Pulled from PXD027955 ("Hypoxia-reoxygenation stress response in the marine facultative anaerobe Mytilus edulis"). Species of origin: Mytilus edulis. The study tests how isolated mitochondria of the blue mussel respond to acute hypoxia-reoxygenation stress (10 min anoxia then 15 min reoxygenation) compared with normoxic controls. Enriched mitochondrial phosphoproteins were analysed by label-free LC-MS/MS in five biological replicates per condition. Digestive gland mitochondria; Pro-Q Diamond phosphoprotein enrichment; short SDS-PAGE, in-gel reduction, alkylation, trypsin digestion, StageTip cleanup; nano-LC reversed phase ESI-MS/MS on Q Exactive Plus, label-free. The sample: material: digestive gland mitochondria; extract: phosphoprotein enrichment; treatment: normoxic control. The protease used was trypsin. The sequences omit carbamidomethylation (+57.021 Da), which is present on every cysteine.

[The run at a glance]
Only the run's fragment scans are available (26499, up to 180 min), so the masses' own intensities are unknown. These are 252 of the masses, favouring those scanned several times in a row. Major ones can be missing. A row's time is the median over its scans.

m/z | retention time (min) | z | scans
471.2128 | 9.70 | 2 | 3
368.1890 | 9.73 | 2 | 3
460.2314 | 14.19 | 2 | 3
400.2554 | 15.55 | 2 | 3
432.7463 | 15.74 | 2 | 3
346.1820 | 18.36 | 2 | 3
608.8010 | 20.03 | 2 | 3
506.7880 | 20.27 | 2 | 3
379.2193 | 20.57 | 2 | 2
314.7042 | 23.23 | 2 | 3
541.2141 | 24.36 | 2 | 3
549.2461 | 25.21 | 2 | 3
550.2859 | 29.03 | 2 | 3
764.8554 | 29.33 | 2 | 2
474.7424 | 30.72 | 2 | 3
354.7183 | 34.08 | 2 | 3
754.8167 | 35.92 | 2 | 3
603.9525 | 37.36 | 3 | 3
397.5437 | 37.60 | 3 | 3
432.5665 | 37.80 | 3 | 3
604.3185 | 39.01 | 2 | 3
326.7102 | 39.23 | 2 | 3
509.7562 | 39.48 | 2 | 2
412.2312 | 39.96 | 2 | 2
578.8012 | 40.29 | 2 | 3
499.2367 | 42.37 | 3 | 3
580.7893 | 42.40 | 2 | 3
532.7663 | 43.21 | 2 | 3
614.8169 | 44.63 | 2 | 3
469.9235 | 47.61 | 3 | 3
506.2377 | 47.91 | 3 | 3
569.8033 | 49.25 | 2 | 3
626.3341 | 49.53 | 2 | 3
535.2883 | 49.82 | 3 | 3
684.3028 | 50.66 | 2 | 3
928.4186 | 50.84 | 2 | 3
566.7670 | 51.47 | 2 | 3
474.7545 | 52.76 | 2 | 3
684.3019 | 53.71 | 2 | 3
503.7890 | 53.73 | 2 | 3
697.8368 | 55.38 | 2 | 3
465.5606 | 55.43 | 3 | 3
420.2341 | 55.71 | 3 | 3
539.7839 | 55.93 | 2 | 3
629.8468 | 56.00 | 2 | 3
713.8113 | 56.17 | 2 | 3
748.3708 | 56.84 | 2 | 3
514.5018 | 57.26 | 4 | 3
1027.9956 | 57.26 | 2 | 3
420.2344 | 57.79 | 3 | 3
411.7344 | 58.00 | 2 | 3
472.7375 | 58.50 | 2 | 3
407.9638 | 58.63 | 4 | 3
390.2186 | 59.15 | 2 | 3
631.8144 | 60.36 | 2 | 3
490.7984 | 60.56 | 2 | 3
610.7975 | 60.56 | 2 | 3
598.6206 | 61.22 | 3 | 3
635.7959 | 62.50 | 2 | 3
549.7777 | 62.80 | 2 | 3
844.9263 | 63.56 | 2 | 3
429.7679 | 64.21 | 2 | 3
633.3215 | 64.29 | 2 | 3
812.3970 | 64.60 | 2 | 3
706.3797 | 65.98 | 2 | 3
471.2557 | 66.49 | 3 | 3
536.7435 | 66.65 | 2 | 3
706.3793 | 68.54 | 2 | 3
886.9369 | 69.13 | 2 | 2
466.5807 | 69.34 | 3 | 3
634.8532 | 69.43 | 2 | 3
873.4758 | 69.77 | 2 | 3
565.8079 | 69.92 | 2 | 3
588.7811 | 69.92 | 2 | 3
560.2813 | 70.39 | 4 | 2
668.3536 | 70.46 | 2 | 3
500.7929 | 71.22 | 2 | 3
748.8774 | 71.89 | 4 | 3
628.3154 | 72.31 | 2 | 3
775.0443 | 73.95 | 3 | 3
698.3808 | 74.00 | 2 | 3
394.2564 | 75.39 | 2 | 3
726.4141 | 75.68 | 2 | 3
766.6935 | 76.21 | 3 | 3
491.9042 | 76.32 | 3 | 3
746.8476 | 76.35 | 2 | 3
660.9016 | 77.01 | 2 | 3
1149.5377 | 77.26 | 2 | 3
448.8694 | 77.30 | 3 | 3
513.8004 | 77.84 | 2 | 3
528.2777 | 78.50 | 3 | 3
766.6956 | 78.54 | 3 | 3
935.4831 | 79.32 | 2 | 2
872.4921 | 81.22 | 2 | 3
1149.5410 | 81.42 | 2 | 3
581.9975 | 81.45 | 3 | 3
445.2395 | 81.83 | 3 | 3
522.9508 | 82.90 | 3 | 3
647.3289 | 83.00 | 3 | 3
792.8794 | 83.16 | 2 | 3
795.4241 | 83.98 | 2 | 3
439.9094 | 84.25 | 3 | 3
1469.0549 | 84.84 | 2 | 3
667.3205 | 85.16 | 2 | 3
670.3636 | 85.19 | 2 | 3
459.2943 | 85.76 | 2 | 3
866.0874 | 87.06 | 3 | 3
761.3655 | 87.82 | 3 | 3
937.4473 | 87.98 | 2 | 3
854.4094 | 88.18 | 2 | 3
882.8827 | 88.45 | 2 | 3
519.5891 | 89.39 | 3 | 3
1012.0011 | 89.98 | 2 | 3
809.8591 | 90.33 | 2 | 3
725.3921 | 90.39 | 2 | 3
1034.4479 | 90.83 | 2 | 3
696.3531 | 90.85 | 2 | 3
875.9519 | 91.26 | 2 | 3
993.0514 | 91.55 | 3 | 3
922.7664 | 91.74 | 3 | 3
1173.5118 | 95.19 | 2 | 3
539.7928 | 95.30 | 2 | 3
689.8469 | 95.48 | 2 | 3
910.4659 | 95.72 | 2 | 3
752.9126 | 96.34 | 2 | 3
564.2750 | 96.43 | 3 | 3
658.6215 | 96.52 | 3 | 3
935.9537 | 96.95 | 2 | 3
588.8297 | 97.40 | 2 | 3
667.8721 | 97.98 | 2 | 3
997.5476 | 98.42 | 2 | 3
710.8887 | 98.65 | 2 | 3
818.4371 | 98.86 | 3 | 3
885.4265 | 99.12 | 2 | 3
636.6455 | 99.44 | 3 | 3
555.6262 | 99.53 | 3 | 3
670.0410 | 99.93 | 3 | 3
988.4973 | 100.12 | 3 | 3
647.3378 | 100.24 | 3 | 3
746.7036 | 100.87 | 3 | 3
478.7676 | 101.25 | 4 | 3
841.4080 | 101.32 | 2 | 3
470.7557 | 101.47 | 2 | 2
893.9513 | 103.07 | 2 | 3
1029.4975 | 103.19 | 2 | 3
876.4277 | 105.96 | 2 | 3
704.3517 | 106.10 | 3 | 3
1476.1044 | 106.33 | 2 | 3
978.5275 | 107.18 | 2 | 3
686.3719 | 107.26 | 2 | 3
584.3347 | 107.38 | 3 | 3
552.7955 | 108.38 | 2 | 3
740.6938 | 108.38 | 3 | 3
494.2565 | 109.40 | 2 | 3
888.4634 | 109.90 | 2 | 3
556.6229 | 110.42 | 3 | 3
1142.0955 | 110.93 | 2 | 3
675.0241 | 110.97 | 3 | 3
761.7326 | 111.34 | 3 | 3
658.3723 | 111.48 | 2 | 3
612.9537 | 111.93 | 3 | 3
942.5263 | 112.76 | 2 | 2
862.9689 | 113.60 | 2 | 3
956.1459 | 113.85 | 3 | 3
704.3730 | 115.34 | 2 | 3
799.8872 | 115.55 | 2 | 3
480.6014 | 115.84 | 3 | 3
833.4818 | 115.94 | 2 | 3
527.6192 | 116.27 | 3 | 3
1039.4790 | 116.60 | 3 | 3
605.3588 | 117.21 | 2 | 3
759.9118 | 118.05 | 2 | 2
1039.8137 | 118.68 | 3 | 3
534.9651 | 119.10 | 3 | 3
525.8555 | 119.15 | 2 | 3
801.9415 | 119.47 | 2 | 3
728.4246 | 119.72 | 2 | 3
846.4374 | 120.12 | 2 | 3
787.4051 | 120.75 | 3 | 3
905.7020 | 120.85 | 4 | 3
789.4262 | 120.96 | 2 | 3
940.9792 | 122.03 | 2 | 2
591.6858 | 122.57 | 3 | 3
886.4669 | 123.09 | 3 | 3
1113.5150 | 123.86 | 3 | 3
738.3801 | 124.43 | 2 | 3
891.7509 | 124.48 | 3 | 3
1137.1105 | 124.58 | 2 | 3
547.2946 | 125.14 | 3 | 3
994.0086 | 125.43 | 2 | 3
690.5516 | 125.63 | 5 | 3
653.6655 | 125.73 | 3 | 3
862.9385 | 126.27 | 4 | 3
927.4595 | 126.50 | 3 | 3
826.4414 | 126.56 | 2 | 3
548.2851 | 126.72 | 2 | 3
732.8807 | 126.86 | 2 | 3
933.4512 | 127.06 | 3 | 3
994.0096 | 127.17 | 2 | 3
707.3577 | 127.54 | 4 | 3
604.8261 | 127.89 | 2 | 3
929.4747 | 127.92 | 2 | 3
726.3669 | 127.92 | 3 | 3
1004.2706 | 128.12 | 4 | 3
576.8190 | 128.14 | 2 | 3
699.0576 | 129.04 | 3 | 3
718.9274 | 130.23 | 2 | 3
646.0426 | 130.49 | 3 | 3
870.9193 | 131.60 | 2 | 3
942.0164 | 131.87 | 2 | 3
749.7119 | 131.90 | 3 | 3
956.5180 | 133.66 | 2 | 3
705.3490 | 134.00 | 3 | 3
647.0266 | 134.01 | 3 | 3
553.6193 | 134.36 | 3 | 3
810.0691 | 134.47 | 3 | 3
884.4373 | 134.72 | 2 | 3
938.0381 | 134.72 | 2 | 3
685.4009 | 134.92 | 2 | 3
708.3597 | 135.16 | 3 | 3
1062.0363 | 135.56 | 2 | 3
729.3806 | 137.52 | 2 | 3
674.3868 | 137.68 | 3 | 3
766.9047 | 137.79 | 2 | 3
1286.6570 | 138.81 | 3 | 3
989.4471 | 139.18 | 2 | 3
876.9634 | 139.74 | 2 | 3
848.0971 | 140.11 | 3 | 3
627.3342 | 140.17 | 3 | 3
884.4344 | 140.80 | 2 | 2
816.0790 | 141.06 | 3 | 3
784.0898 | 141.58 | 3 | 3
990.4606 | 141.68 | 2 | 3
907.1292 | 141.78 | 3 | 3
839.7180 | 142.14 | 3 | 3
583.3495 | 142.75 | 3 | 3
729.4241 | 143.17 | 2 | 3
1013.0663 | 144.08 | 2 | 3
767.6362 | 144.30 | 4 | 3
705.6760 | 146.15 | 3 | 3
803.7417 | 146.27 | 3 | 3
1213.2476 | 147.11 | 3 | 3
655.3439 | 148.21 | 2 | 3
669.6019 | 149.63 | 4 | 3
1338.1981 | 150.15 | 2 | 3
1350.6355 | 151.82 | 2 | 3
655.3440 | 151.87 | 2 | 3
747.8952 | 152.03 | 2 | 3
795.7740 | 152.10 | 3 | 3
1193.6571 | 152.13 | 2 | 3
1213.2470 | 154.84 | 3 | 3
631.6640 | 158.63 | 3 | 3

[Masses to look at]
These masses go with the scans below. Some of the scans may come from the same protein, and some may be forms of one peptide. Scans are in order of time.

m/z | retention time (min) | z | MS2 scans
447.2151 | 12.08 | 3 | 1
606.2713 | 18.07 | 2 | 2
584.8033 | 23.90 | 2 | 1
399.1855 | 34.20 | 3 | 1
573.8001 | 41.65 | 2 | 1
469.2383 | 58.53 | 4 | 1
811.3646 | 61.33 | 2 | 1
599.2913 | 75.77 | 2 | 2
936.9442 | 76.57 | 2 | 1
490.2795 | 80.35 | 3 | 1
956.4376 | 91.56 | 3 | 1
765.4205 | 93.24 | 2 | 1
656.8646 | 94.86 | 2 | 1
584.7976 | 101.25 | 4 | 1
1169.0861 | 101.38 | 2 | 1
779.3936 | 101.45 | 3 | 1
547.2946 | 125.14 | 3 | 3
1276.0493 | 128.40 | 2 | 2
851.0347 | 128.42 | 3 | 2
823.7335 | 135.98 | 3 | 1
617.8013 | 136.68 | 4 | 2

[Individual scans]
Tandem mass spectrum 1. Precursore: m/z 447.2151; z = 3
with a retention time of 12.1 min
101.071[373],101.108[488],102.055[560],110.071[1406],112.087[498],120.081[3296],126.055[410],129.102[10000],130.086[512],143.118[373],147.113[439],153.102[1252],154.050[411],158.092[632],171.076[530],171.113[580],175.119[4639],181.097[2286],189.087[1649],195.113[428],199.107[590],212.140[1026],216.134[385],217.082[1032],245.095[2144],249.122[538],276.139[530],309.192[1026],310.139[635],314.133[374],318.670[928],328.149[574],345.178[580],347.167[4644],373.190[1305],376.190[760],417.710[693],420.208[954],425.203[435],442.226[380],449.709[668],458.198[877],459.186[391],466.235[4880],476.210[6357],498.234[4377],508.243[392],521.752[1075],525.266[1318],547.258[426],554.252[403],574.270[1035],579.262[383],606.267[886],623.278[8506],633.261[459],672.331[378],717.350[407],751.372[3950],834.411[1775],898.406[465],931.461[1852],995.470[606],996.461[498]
Best match: KSEPM(+15.99)KFEGDR (confidence 99%)
Ions assigned: a1 (101.108) | imm E (102.055) | imm R-NH3 (112.087) | imm F (120.081) | y1-NH3 (158.092) | y1 (175.119) | internal SE-CO (189.087) | b2-NH3 (199.107) | b2 (216.134) | internal SE (217.082) | internal PM(+15.99) (245.095) | internal M(+15.99)K (276.139) | internal SEP (314.133) | b3-NH3 (328.149) | b3 (345.178) | y3 (347.167) | internal PM(+15.99)K (373.190) | y6²⁺ (376.190) | y7-CH4SO²⁺ (417.710) | b4-NH3 (425.203) | b4 (442.226) | y7²⁺ (449.709) | y4-H2O (458.198) | y4-NH3 (459.186) | y8-CH4SO²⁺ (466.235) | y4 (476.210) | y8²⁺ (498.234) | b5-CH4SO (525.266) | y10-CH4SO²⁺ (574.270) | y10²⁺ (606.267) | y5 (623.278) | y6 (751.372) | y7-CH4SO (834.411) | y7 (898.406) | y8-CH4SO (931.461)

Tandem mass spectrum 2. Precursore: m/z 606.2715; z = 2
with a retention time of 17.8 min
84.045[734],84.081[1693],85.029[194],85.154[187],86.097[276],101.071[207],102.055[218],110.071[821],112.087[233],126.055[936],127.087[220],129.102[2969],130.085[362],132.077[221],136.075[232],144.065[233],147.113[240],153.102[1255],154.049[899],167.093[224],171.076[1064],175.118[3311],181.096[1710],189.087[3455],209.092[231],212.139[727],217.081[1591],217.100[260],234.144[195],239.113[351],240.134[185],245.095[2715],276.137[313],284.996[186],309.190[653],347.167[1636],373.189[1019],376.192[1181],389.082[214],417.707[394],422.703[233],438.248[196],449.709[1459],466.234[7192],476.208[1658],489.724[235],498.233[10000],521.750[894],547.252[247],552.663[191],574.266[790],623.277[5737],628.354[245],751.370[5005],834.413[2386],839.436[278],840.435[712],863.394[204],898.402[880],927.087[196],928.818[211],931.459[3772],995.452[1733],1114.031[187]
Compared with scan 1, the neutral mass is about 128.10 Da lighter. Recurring here: that scan's y3, y4, y5, y6, y6²⁺, y7, y7²⁺ and y8²⁺. Moved by the same mass: that scan's b3 to 217.081 (b2 here).
Best match: SEPM(+15.99)KFEGDR (confidence 99%)
Ions assigned: imm E-H2O (84.045) | imm K-NH3 (84.081) | imm E (102.055) | imm R-NH3 (112.087) | y1 (175.118) | a2 (189.087) | b2 (217.081) | internal PM(+15.99)-CO (217.100) | internal PM(+15.99) (245.095) | internal M(+15.99)K (276.137) | y3 (347.167) | internal PM(+15.99)K (373.189) | y6²⁺ (376.192) | y7-CH4SO²⁺ (417.707) | y7²⁺ (449.709) | y8-CH4SO²⁺ (466.234) | y4 (476.208) | y8-NH3²⁺ (489.724) | y8²⁺ (498.233) | y5 (623.277) | y6 (751.370) | y7-CH4SO (834.413) | y7 (898.402) | y8-CH4SO (931.459) | y8 (995.452)

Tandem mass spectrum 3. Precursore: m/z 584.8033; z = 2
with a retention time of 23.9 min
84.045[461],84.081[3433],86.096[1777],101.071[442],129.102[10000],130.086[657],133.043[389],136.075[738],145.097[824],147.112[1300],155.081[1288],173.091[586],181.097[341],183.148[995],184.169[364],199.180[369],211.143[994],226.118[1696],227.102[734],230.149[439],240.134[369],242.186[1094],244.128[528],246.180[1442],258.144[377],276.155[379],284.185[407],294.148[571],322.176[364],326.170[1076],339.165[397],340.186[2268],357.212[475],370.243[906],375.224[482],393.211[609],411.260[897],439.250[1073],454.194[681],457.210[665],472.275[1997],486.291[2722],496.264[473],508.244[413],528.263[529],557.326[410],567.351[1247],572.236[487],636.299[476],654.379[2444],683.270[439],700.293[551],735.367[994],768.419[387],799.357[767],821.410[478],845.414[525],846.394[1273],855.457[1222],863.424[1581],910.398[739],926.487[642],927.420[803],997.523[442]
Best match: LKQVQDYM(+15.99)K (confidence 99%)
Ions assigned: imm Q-NH3 (84.045) | imm K-NH3 (84.081) | imm L/I (86.096) | imm Q (101.071) | y1-H2O (129.102) | y1-NH3 (130.086) | imm Y (136.075) | y1 (147.112) | y2-CH4SO (230.149) | b2 (242.186) | y2 (294.148) | b3 (370.243) | y3-CH4SO (393.211) | y3 (457.210) | y8-CH4SO²⁺ (496.264) | y8²⁺ (528.263) | y4 (572.236) | y5-CH4SO (636.299) | y5-NH3 (683.270) | y5 (700.293) | y6-CH4SO (735.367) | y6 (799.357) | y7-CH4SO (863.424) | y7-NH3 (910.398) | y7 (927.420)
Looks chimeric with: ATAASNPAPIEK, charge 2, m/z 585.31; its peaks: b2 (173.091) | b3 (244.128) | y2 (276.155) | y4 (486.291) | y5 (557.326) | y6 (654.379) | y7 (768.419) | y8 (855.457) | y9 (926.487) | y10 (997.523)

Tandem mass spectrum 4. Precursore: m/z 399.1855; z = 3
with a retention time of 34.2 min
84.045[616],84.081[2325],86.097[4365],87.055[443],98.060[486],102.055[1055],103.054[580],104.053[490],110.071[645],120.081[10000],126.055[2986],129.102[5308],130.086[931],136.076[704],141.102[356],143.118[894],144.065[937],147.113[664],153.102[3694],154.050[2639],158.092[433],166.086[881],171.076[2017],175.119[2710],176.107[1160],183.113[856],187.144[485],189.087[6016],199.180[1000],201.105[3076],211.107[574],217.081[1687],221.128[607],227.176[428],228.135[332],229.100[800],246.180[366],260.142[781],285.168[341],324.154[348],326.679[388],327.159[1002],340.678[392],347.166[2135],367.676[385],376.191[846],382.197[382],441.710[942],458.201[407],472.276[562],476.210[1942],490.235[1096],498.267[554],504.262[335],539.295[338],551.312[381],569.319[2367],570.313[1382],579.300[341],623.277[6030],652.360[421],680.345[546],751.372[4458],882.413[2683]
Compared with scan 2, this peptide measures about 15.99 Da lighter. Shared peaks include scan 2's b2, y1, y3, y4, y5, y6 and y6²⁺. Moved by the same mass, divided by the ion's charge: scan 2's y7 to 882.413, y7²⁺ to 441.710, y8²⁺ to 490.235.
Best match: SEPMKFEGDR (confidence 99%)
Ions assigned: imm E-H2O (84.045) | imm K-NH3 (84.081) | imm E (102.055) | imm M (104.053) | imm F (120.081) | y1-NH3 (158.092) | y1 (175.119) | a2 (189.087) | internal PM-CO (201.105) | b2 (217.081) | internal PM (229.100) | internal MK (260.142) | y8³⁺ (327.159) | y3 (347.166) | y6-NH3²⁺ (367.676) | y6²⁺ (376.191) | y7²⁺ (441.710) | y4-H2O (458.201) | y4 (476.210) | y8²⁺ (490.235) | internal PMKF (504.262) | y5 (623.277) | y6 (751.372) | y7 (882.413)

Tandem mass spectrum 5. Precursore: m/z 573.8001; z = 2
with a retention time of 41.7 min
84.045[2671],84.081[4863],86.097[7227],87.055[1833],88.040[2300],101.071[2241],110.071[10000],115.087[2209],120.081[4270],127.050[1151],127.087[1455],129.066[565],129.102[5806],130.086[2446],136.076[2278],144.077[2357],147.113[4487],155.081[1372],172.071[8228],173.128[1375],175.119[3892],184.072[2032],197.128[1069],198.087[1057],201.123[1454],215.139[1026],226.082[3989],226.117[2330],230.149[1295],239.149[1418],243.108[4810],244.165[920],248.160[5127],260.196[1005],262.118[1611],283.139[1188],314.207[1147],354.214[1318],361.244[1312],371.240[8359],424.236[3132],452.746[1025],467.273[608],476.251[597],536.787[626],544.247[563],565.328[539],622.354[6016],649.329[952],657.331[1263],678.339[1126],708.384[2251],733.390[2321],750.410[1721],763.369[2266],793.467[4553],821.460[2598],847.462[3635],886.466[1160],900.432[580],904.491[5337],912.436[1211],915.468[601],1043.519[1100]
Best match: NGAGPQGGFITK (confidence 99%)
Ions assigned: imm Q-NH3 (84.045) | imm K-NH3 (84.081) | imm L/I (86.097) | a1 (87.055) | imm Q (101.071) | imm F (120.081) | internal GP-CO (127.087) | internal GA (129.066) | y1-H2O (129.102) | y1-NH3 (130.086) | a2 (144.077) | y1 (147.113) | internal GP (155.081) | b2 (172.071) | internal IT-H2O (197.128) | internal IT (215.139) | b3-NH3 (226.082) | internal PQ (226.117) | y2-H2O (230.149) | b3 (243.108) | y2 (248.160) | internal GGF (262.118) | internal GPQ (283.139) | y3 (361.244) | y8²⁺ (424.236) | y9²⁺ (452.746) | y5 (565.328) | y6 (622.354) | y7-NH3 (733.390) | y7 (750.410) | y8 (847.462) | y9 (904.491)

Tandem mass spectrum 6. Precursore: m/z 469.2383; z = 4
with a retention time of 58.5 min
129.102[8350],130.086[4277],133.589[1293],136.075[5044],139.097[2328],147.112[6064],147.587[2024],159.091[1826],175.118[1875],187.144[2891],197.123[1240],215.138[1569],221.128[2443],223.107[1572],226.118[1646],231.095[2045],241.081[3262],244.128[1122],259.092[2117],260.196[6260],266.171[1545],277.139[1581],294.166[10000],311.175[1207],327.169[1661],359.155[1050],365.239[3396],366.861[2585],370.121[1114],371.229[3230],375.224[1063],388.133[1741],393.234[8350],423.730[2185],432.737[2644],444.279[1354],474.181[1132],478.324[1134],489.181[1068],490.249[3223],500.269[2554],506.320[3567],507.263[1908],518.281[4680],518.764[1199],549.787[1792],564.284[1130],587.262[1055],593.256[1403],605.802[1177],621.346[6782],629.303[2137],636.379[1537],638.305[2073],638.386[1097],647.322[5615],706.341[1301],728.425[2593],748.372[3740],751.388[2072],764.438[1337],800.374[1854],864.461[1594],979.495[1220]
Best match: RHVLDKDDFTEEELK (confidence 99%)
Ions assigned: y1-H2O (129.102) | y1-NH3 (130.086) | y1 (147.112) | b2²⁺ (147.587) | b3²⁺ (197.123) | internal TE (231.095) | internal EE-H2O (241.081) | internal DK (244.128) | internal EE (259.092) | y2 (260.196) | a2 (266.171) | b2-NH3 (277.139) | b2 (294.166) | b5²⁺ (311.175) | b8³⁺ (327.169) | internal DKD (359.155) | a3 (365.239) | internal EEE-H2O (370.121) | y3-H2O (371.229) | b6²⁺ (375.224) | internal EEE (388.133) | b3 (393.234) | b7-H2O²⁺ (423.730) | b7²⁺ (432.737) | internal DKDD (474.181) | a4 (478.324) | internal TEEE (489.181) | b8²⁺ (490.249) | y4-H2O (500.269) | b4 (506.320) | y4 (518.281) | b5 (621.346) | y5 (647.322) | y6 (748.372) | b7 (864.461) | b8 (979.495)

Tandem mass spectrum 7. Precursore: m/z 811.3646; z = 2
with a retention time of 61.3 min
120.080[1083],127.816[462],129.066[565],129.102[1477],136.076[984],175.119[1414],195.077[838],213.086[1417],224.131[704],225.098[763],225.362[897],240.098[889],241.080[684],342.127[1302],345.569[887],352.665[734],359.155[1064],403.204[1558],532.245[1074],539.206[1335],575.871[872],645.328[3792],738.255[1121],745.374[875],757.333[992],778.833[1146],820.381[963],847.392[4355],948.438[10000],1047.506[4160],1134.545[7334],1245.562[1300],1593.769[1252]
Best match: ETEQSVTSDLEGGNR (confidence 99%)
Ions assigned: y1 (175.119) | b2-H2O (213.086) | b3-H2O (342.127) | internal TEQ (359.155) | y4 (403.204) | y5 (532.245) | y6 (645.328) | b7-H2O (757.333) | y8 (847.392) | y9 (948.438) | y10 (1047.506) | y11 (1134.545) | y12-NH3 (1245.562)

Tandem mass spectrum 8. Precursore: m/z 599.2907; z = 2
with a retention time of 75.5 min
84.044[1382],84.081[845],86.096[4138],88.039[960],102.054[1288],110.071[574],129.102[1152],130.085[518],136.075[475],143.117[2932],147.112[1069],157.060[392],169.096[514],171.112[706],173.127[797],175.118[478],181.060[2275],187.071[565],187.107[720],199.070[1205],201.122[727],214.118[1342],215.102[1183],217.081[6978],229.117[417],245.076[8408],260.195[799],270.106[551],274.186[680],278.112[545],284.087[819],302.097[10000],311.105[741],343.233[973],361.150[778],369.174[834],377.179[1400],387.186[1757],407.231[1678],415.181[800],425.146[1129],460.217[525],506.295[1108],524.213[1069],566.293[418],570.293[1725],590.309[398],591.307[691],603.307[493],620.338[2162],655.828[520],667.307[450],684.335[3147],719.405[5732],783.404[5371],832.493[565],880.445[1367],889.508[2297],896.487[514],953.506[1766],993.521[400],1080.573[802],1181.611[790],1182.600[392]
Best match: DEGIVNYM(+15.99)IK (confidence 90%)
Ions assigned: imm E-H2O (84.044) | imm K-NH3 (84.081) | imm L/I (86.096) | a1 (88.039) | imm E (102.054) | y1-H2O (129.102) | y1-NH3 (130.085) | imm Y (136.075) | internal GI-CO (143.117) | y1 (147.112) | internal GI (171.112) | internal EG (187.071) | internal VN (214.118) | a2 (217.081) | b2 (245.076) | y2 (260.195) | internal NY (278.112) | b3-H2O (284.087) | b3 (302.097) | internal YM(+15.99) (311.105) | y3-CH4SO (343.233) | internal VNY (377.179) | y3 (407.231) | b4 (415.181) | internal NYM(+15.99) (425.146) | y4-CH4SO (506.295) | internal VNYM(+15.99) (524.213) | y4 (570.293) | y5-CH4SO (620.338) | y5-NH3 (667.307) | y5 (684.335) | y6-CH4SO (719.405) | y6 (783.404) | y7-CH4SO (832.493) | y8-CH4SO (889.508) | y7 (896.487) | y8 (953.506)
Looks chimeric with: VDATVETSLGEKYEVR, charge 3, m/z 599.30; its peaks: y1 (175.118) | b2 (215.102) | y2 (274.186) | b4 (387.186) | y4 (566.293) | y7 (880.445) | y10 (1181.611)

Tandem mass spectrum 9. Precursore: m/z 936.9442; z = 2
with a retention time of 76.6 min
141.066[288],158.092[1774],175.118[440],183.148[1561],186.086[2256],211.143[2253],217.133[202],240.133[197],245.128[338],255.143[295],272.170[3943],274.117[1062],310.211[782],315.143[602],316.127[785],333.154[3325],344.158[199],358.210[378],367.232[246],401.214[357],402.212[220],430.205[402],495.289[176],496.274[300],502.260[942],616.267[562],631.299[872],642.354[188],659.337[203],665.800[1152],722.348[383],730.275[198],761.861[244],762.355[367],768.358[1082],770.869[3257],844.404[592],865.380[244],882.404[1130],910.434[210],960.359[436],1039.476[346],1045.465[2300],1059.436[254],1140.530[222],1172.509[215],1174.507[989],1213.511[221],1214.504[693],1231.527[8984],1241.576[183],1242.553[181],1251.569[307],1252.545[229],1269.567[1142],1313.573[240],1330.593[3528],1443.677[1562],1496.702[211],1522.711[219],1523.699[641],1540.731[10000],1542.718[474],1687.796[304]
Best match: NAFPLVGEYNHETEPR (confidence 99%)
Ions assigned: a2 (158.092) | y1 (175.118) | internal PL-CO (183.148) | b2 (186.086) | internal PL (211.143) | internal FP-CO (217.133) | internal FP (245.128) | y2-NH3 (255.143) | y2 (272.170) | internal PLV (310.211) | b3-H2O (315.143) | b3-NH3 (316.127) | b3 (333.154) | internal FPL (358.210) | internal PLVG (367.232) | y3 (401.214) | a4 (402.212) | b4 (430.205) | internal PLVGE (496.274) | y4 (502.260) | y10²⁺ (616.267) | y5 (631.299) | b6 (642.354) | internal PLVGEY (659.337) | y11²⁺ (665.800) | y12²⁺ (722.348) | y13-H2O²⁺ (761.861) | y13-NH3²⁺ (762.355) | y6 (768.358) | y13²⁺ (770.869) | y14²⁺ (844.404) | y7-NH3 (865.380) | y7 (882.404) | y8 (1045.465) | y9 (1174.507) | y10-H2O (1213.511) | y10-NH3 (1214.504) | y10 (1231.527) | y11-NH3 (1313.573) | y11 (1330.593) | y12 (1443.677) | y13-H2O (1522.711) | y13-NH3 (1523.699) | y13 (1540.731) | y14 (1687.796)

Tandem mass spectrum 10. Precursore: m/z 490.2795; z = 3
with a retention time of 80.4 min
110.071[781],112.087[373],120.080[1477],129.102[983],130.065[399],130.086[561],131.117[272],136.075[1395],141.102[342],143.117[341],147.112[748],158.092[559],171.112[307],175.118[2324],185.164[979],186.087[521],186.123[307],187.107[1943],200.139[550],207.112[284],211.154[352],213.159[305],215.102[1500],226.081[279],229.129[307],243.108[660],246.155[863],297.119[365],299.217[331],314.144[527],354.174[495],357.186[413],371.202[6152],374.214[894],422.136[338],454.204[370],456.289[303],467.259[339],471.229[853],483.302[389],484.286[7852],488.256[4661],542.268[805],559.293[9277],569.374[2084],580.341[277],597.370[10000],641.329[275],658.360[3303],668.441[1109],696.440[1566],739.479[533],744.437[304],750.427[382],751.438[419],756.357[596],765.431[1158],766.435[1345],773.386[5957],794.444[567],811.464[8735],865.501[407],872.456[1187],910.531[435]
Best match: RVDILVDVANQAR (confidence 99%)
Ions assigned: imm R-NH3 (112.087) | b2-NH3²⁺ (120.080) | internal VA-CO (143.117) | y1-NH3 (158.092) | internal VA (171.112) | y1 (175.118) | internal LV-CO (185.164) | internal AN (186.087) | internal VD-CO (187.107) | internal LV (213.159) | internal VD (215.102) | y2-NH3 (229.129) | internal NQ (243.108) | y2 (246.155) | internal ANQ (314.144) | b3-NH3 (354.174) | y3-NH3 (357.186) | b3 (371.202) | y3 (374.214) | a4 (456.289) | b4-NH3 (467.259) | y4-NH3 (471.229) | b4 (484.286) | y4 (488.256) | y5-NH3 (542.268) | y5 (559.293) | a5 (569.374) | b5-NH3 (580.341) | b5 (597.370) | y6-NH3 (641.329) | y6 (658.360) | a6 (668.441) | b6 (696.440) | y7-NH3 (756.357) | y7 (773.386) | b7-NH3 (794.444) | b7 (811.464) | y8 (872.456) | b8 (910.531)

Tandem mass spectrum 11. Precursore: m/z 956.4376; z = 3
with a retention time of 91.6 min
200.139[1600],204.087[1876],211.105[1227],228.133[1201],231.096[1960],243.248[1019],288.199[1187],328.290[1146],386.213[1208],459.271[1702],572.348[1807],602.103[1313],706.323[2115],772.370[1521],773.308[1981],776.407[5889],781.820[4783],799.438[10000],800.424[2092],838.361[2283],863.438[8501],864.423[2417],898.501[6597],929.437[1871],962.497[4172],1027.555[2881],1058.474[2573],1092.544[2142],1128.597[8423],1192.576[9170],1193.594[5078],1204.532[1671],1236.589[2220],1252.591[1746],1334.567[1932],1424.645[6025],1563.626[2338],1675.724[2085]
Best match: ITNDAREEEM(+15.99)ENNLTEVSGM(+15.99)LGNLR (confidence 90%)
Ions assigned: internal NL-CO (200.139) | internal NL (228.133) | internal TE (231.096) | y2 (288.199) | y4 (459.271) | y5 (572.348) | b13-NH3²⁺ (773.308) | y7 (776.407) | b13²⁺ (781.820) | y8-CH4SO (799.438) | b14²⁺ (838.361) | y8 (863.438) | b8 (929.437) | y9 (962.497) | y10-CH4SO (1027.555) | b9 (1058.474) | y11-CH4SO (1128.597) | y11 (1192.576) | b11 (1334.567) | b14 (1675.724)

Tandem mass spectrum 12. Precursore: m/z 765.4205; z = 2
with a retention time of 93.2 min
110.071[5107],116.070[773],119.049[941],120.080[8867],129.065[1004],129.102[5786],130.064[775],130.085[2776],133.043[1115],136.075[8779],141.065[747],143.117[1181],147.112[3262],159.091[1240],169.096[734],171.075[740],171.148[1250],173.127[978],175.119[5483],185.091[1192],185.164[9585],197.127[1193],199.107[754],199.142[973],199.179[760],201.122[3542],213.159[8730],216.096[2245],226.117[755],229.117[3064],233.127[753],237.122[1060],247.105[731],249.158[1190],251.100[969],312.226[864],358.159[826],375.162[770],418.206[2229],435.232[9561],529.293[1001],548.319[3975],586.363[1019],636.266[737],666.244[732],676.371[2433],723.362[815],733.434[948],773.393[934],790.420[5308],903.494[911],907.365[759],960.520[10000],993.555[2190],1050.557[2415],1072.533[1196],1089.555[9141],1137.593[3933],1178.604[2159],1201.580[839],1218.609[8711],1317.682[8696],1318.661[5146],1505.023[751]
Best match: LVVEEGLNQLPYR (confidence 99%)
Ions assigned: imm Y (136.075) | internal VV-CO (171.148) | y1 (175.119) | a2 (185.164) | internal VV (199.142) | internal VE-CO (201.122) | b2 (213.159) | internal VE (229.117) | b3 (312.226) | internal VEE (358.159) | y3-NH3 (418.206) | y3 (435.232) | y4 (548.319) | y5 (676.371) | y6-NH3 (773.393) | y6 (790.420) | y7 (903.494) | y8 (960.520) | y9-NH3 (1072.533) | y9 (1089.555) | y10-NH3 (1201.580) | y10 (1218.609) | y11 (1317.682)

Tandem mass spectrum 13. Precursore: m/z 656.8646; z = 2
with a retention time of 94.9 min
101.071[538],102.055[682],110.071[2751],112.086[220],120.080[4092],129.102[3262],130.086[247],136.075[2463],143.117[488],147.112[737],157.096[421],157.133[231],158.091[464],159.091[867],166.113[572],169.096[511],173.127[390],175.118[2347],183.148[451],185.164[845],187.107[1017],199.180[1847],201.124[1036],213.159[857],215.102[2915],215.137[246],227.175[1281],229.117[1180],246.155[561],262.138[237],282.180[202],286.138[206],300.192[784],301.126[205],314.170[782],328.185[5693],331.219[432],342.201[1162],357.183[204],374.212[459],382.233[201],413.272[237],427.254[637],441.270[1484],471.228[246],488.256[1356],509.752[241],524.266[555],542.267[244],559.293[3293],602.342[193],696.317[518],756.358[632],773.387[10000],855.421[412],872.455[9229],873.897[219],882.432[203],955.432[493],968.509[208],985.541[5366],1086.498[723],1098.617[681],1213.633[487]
Against scan 10, this peptide measures about 156.10 Da lighter. Shared peaks include scan 10's y1, y2, y3, y4, y5, y7 and y8. Shifted by that mass: that scan's b3 to 215.102 (b2 here), b4 to 328.185 (b3 here), b5 to 441.270 (b4 here).
Best match: VDILVDVANQAR (confidence 99%)
Ions assigned: imm Q (101.071) | imm R-NH3 (112.086) | y1-NH3 (158.091) | y1 (175.118) | internal LV-CO (185.164) | a2 (187.107) | internal IL-CO (199.180) | internal DI-CO (201.124) | internal LV (213.159) | b2 (215.102) | internal IL (227.175) | internal DI (229.117) | y2 (246.155) | internal DVA (286.138) | a3 (300.192) | internal VDV (314.170) | b3 (328.185) | internal DIL (342.201) | y3-NH3 (357.183) | y3 (374.212) | a4 (413.272) | internal LVDV (427.254) | b4 (441.270) | y4-NH3 (471.228) | y4 (488.256) | y5-NH3 (542.267) | y5 (559.293) | y7-NH3 (756.358) | y7 (773.387) | y8-NH3 (855.421) | y8 (872.455) | y9-NH3 (968.509) | y9 (985.541) | y10 (1098.617)

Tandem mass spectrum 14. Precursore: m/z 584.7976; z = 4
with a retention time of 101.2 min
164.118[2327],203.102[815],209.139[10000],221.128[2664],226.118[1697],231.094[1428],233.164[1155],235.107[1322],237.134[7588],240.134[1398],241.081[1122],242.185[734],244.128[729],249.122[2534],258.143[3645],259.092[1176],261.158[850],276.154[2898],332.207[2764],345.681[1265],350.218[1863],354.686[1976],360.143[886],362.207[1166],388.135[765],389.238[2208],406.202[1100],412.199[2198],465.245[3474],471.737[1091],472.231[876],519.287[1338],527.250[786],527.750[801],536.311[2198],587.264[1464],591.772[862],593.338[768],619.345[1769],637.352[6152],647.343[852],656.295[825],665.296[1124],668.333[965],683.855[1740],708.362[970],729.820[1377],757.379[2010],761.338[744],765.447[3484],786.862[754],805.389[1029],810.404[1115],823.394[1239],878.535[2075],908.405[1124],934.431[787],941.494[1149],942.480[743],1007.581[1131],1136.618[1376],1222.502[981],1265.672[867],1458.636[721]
Best match: HVLDKDDFTEEELKTFIEK (confidence 99%)
Ions assigned: a2 (209.139) | internal FT-CO (221.128) | internal FI-CO (233.164) | b2 (237.134) | internal EE-H2O (241.081) | internal LK (242.185) | internal DK (244.128) | internal FT (249.122) | y2-H2O (258.143) | internal EE (259.092) | internal FI (261.158) | y2 (276.154) | b3-H2O (332.207) | b6-H2O²⁺ (345.681) | b3 (350.218) | b6²⁺ (354.686) | internal TFI (362.207) | internal EEE (388.135) | y3 (389.238) | b7²⁺ (412.199) | b4 (465.245) | b9-H2O²⁺ (527.250) | b9-NH3²⁺ (527.750) | y4 (536.311) | b10-H2O²⁺ (591.772) | b5 (593.338) | y5-H2O (619.345) | y5 (637.352) | b11-H2O²⁺ (656.295) | b11²⁺ (665.296) | y11²⁺ (683.855) | b6 (708.362) | b12²⁺ (729.820) | y6 (765.447) | b7-H2O (805.389) | b7 (823.394) | y7 (878.535) | y8 (1007.581) | y9 (1136.618) | y10 (1265.672) | b12 (1458.636)

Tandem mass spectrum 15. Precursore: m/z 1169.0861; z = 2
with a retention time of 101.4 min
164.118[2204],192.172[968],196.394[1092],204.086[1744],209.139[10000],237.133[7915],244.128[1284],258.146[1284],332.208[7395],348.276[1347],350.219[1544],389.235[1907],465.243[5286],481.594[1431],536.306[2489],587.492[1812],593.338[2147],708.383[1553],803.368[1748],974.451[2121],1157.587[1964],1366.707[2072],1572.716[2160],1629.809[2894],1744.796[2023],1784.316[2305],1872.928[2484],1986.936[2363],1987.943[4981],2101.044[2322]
Best match: HVLDKDDFTEEELKTFIEK selected as M+1 (confidence 90%)
Ions assigned: a2 (209.139) | b2 (237.133) | internal DK (244.128) | y2-H2O (258.146) | b3-H2O (332.208) | b3 (350.219) | y3 (389.235) | b4 (465.243) | y4 (536.306) | b5 (593.338) | b16²⁺ (974.451) | y11 (1366.707) | y16 (1986.936) | y16 isotope (1987.943)

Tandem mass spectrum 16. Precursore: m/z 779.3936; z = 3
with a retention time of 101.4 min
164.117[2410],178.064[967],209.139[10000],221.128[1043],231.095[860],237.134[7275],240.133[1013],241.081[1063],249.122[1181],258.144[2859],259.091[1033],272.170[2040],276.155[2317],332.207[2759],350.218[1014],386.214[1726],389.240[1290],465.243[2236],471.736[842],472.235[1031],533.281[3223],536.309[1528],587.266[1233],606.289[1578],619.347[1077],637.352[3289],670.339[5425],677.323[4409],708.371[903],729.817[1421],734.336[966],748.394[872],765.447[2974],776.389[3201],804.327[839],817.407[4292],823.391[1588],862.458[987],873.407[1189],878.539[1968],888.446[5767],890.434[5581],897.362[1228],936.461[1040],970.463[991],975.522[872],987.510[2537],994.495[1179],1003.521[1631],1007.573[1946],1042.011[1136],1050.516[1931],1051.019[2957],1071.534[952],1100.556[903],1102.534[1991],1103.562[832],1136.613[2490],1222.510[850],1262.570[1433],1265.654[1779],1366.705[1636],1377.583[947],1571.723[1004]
Same neutral mass as scan 14, at another charge and at about the same time. Shared peaks include scan 14's y3, y4, y5, y6, y7, y8, y9 and y10.
Best match: HVLDKDDFTEEELKTFIEK (confidence 99%)
Ions assigned: a2 (209.139) | internal FT-CO (221.128) | internal TE (231.095) | b2 (237.134) | internal EE-H2O (241.081) | internal FT (249.122) | y2-H2O (258.144) | internal EE (259.091) | y2 (276.155) | b3-H2O (332.207) | b3 (350.218) | y3 (389.240) | b4 (465.243) | internal LDKD (472.235) | y4 (536.309) | y5-H2O (619.347) | y5 (637.352) | b6 (708.371) | b12²⁺ (729.817) | y12-H2O²⁺ (748.394) | y6 (765.447) | b7 (823.391) | y7 (878.539) | y15²⁺ (936.461) | b8 (970.463) | y8 (1007.573) | y17-NH3²⁺ (1042.011) | y17²⁺ (1050.516) | y17²⁺ isotope (1051.019) | y9 (1136.613) | y10 (1265.654) | y11 (1366.705) | b13 (1571.723)
Looks chimeric with: KGSEGFAVNLCCGEDDDCDVAFHFNPR, charge 4, m/z 779.83; its peaks: y2 (272.170) | y3 (386.214) | y4 (533.281) | b6 (606.289) | y5 (670.339) | b7 (677.323) | b8 (776.389) | y6 (817.407) | y7 (888.446) | b9 (890.434) | y8 (987.510) | b10 (1003.521) | y9 (1102.534) | y10 (1262.570)

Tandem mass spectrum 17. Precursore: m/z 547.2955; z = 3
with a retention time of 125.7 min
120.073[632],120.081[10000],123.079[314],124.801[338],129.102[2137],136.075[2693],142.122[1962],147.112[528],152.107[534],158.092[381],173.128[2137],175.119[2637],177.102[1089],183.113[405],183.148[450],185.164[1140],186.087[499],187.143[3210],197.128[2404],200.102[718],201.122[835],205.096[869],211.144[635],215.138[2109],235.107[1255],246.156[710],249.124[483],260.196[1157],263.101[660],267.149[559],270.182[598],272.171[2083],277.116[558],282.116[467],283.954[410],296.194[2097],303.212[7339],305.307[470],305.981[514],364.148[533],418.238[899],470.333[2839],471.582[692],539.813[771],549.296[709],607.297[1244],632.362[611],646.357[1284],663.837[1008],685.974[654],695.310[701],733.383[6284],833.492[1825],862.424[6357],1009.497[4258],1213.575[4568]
Best match: LTVIGFFESVEDKR (confidence 99%)
Ions assigned: imm F (120.081) | y1-NH3 (158.092) | internal TV-CO (173.128) | y1 (175.119) | internal GF-CO (177.102) | internal TV-H2O (183.113) | a2 (187.143) | b2-H2O (197.128) | internal TV (201.122) | internal GF (205.096) | b2 (215.138) | internal FE-CO (249.124) | internal VIG (270.182) | internal FE (277.116) | b3-H2O (296.194) | y2 (303.212) | internal FES (364.148) | y3 (418.238) | y10²⁺ (607.297) | y5 (646.357) | y11²⁺ (663.837) | y6 (733.383) | y7 (862.424) | y8 (1009.497) | y10 (1213.575)

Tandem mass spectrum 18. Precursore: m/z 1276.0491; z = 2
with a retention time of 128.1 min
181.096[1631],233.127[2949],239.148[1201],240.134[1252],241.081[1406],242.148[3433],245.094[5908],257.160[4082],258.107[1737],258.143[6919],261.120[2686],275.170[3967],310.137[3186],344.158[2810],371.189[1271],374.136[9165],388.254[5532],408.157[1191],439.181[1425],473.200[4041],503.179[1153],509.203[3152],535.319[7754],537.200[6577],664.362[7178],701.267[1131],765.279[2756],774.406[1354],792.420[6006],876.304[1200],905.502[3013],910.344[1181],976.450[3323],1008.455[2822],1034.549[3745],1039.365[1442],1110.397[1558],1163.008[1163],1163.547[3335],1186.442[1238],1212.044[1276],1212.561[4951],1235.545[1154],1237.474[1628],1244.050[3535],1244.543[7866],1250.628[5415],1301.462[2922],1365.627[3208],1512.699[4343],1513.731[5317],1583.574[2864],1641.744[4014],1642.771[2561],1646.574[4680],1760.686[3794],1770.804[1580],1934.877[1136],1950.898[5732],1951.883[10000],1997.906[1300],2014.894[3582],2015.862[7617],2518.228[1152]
Best match: YPM(+15.99)EPM(+15.99)EEFDSEEIQEFLQK (confidence 99%)
Ions assigned: a2 (233.127) | internal IQ (242.148) | internal PM(+15.99) (245.094) | y2-H2O (257.160) | internal QE (258.107) | y2-NH3 (258.143) | b2 (261.120) | y2 (275.170) | b3-CH4SO (344.158) | internal EIQ (371.189) | internal PM(+15.99)E (374.136) | y3 (388.254) | b3 (408.157) | b4-CH4SO (473.200) | internal EPM(+15.99)E (503.179) | a4 (509.203) | y4 (535.319) | b4 (537.200) | y5 (664.362) | y6-H2O (774.406) | y6 (792.420) | y7 (905.502) | b7 (910.344) | y8 (1034.549) | b8 (1039.365) | b9 (1186.442) | precursor-CH4SO²⁺ (1244.050) | precursor-CH4SO²⁺ isotope (1244.543) | y10 (1250.628) | b10 (1301.462) | y11 (1365.627) | y12 (1512.699) | y13 (1641.744) | b13 (1646.574) | y14 (1770.804) | y16-CH4SO (1950.898) | y16 (2014.894)

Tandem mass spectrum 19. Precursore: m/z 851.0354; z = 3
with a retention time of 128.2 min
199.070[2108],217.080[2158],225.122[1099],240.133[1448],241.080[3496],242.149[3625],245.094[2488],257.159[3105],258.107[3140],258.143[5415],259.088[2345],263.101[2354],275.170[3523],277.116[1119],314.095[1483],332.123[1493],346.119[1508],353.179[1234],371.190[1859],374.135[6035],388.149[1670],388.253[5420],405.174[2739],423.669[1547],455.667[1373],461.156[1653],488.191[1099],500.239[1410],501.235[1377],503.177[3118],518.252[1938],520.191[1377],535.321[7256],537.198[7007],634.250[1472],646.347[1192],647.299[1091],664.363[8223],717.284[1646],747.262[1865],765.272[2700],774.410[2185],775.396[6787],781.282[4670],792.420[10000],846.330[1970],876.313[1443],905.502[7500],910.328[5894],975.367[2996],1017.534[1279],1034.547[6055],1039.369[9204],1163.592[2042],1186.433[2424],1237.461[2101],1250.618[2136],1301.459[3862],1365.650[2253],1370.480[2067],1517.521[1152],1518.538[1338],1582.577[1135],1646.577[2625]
Same neutral mass as scan 18, at another charge and at about the same time. Recurring here: scan 18's y3, y4, y5, y6, y7, y8, y10 and y11.
Best match: YPM(+15.99)EPM(+15.99)EEFDSEEIQEFLQK (confidence 85%); PYM(+15.99)EPM(+15.99)EEFDSEEIQEFLQK (confidence 10%)
Ions assigned under the best match: internal SE-H2O (199.070) | internal SE (217.080) | internal IQ (242.149) | internal PM(+15.99) (245.094) | y2-H2O (257.159) | internal QE (258.107) | y2-NH3 (258.143) | internal FD (263.101) | y2 (275.170) | internal EF (277.116) | internal EIQ-H2O (353.179) | internal EIQ (371.190) | internal PM(+15.99)E (374.135) | y3 (388.253) | internal QEF (405.174) | internal EPM(+15.99)E (503.177) | y4 (535.321) | b4 (537.198) | b5 (634.250) | y5-H2O (646.347) | y5 (664.363) | b6-CH4SO (717.284) | internal PM(+15.99)EPM(+15.99)E (747.262) | internal PM(+15.99)EEFD (765.272) | y6-H2O (774.410) | y6-NH3 (775.396) | b6 (781.282) | y6 (792.420) | b7-CH4SO (846.330) | y7 (905.502) | b7 (910.328) | b8-CH4SO (975.367) | y8 (1034.547) | b8 (1039.369) | y9 (1163.592) | b9 (1186.433) | b10-CH4SO (1237.461) | y10 (1250.618) | b10 (1301.459) | y11 (1365.650) | b11-H2O (1370.480) | b13-CH4SO (1582.577) | b13 (1646.577)

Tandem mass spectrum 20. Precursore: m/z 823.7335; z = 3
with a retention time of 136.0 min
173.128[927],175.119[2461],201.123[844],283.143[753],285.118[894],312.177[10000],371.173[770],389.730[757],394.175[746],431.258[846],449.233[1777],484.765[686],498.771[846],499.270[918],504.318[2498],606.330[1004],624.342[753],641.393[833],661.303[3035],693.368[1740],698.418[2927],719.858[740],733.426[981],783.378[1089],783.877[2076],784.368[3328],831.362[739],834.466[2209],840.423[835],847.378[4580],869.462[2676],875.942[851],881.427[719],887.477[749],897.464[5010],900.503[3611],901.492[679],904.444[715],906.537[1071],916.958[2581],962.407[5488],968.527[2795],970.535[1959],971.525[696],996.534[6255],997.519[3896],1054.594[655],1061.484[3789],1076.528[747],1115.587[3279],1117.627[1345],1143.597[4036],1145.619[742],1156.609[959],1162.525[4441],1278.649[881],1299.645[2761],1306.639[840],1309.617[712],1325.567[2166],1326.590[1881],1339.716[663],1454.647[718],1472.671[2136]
Best match: EQRPLCLVFYTVDWSFDHR selected as M+1 (confidence 99%)
Ions assigned: internal TV-CO (173.128) | y1 (175.119) | internal TV (201.123) | y2 (312.177) | internal PLC (371.173) | b7²⁺ (449.233) | b8²⁺ (498.771) | b8²⁺ isotope (499.270) | b5-H2O (606.330) | b5 (624.342) | y5 (661.303) | b6 (784.368) | y6 (847.378) | a7 (869.462) | b7 (897.464) | b14²⁺ (904.444) | y7 (962.407) | a8 (968.527) | b8 (996.534) | y8 (1061.484) | b9 (1143.597) | y9 (1162.525) | b10 (1306.639) | y10 (1325.567) | y11-H2O (1454.647) | y11 (1472.671)

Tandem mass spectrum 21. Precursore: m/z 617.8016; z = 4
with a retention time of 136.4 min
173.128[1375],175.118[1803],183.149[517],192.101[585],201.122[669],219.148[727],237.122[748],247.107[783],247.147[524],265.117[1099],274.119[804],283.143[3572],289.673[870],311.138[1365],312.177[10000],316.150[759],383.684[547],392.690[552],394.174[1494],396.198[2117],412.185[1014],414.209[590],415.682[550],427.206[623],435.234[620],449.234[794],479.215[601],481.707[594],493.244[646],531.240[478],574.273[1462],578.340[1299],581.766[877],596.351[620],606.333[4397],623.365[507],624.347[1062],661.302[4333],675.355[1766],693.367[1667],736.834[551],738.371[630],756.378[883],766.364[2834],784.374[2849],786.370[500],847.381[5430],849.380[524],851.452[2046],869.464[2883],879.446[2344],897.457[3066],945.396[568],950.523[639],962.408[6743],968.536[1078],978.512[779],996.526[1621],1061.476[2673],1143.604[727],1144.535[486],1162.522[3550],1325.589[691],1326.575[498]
Best match: EQRPLCLVFYTVDWSFDHR (confidence 99%)
Ions assigned: internal TV-CO (173.128) | y1 (175.118) | internal TV (201.122) | internal YT-CO (237.122) | internal YT-H2O (247.107) | internal YT (265.117) | internal LC (274.119) | internal FY-CO (283.143) | internal FY (311.138) | y2 (312.177) | internal TVD (316.150) | b6-H2O²⁺ (383.684) | b6²⁺ (392.690) | internal FYT-H2O (394.174) | b3-H2O (396.198) | internal FYT (412.185) | b3 (414.209) | y6-NH3²⁺ (415.682) | y3 (427.206) | b7²⁺ (449.234) | internal YTVD (479.215) | y7²⁺ (481.707) | y8²⁺ (531.240) | y4 (574.273) | y9²⁺ (581.766) | a5 (596.351) | b5-H2O (606.333) | b5 (624.347) | y5 (661.302) | y11²⁺ (736.834) | a6 (756.378) | b6-H2O (766.364) | b6 (784.374) | y12²⁺ (786.370) | y6 (847.381) | a7 (869.464) | b7-H2O (879.446) | b7 (897.457) | y7 (962.408) | a8 (968.536) | b8-H2O (978.512) | b8 (996.526) | y8 (1061.476) | b9 (1143.604) | y9 (1162.522) | y10 (1325.589)

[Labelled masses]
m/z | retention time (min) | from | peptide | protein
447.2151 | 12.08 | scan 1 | KSEPM(+15.99)KFEGDR | Protein disulfide-isomerase (A0A8S3RB33)
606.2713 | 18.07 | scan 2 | SEPM(+15.99)KFEGDR | Protein disulfide-isomerase (A0A8S3RB33)
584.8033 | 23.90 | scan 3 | LKQVQDYM(+15.99)K | Protein disulfide-isomerase (A0A8S3RB33)
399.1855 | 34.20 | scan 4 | SEPMKFEGDR | Protein disulfide-isomerase (A0A8S3RB33)
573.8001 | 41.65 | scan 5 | NGAGPQGGFITK | Synaptosomal-associated protein (A0A8S3VAL0)
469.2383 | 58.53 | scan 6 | RHVLDKDDFTEEELK | Protein disulfide-isomerase (A0A8S3RB33)
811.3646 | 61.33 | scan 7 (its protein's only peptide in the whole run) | ETEQSVTSDLEGGNR | XPR1 (A0A8S3Q716) (rests on one peptide)
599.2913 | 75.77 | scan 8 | DEGIVNYM(+15.99)IK | Protein disulfide-isomerase (A0A8S3RB33)
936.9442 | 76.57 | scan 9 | NAFPLVGEYNHETEPR | Protein disulfide-isomerase (A0A8S3RB33)
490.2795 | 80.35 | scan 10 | RVDILVDVANQAR | Protein disulfide-isomerase (A0A8S3RB33)
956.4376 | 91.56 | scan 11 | ITNDAREEEM(+15.99)ENNLTEVSGM(+15.99)LGNLR | Synaptosomal-associated protein (A0A8S3VAL0)
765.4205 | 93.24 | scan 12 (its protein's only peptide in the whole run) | LVVEEGLNQLPYR | Uracil phosphoribosyltransferase homolog (A0A8S3U589) (rests on one peptide)
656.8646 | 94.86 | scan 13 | VDILVDVANQAR | Protein disulfide-isomerase (A0A8S3RB33)
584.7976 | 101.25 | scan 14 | HVLDKDDFTEEELKTFIEK | Protein disulfide-isomerase (A0A8S3RB33)
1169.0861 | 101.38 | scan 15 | HVLDKDDFTEEELKTFIEK selected as M+1 | Protein disulfide-isomerase (A0A8S3RB33)
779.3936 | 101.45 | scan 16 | HVLDKDDFTEEELKTFIEK | Protein disulfide-isomerase (A0A8S3RB33)
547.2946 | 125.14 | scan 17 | LTVIGFFESVEDKR | Protein disulfide-isomerase (A0A8S3RB33)
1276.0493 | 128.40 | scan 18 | YPM(+15.99)EPM(+15.99)EEFDSEEIQEFLQK | Protein disulfide-isomerase (A0A8S3RB33)
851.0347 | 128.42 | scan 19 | YPM(+15.99)EPM(+15.99)EEFDSEEIQEFLQK | Protein disulfide-isomerase (A0A8S3RB33)
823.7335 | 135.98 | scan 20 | EQRPLCLVFYTVDWSFDHR selected as M+1 | Protein disulfide-isomerase (A0A8S3RB33)
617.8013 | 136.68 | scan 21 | EQRPLCLVFYTVDWSFDHR | Protein disulfide-isomerase (A0A8S3RB33)

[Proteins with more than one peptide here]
- Scans 1, 2, 3, 4, 6, 8, 9, 10, 13, 14, 15, 16, 17, 18, 19, 20 and 21: 12 peptides of Protein disulfide-isomerase (MEDL_18638, A0A8S3RB33). These scans cover residues 247-256, 268-276, 280-305, 345-380, 383-401, 459-478 and 584-594 of its 617 residues.
- Scans 5 and 11: 2 peptides of Synaptosomal-associated protein (MEDL_64888, A0A8S3VAL0). These scans cover residues 115-151 of its 196 residues.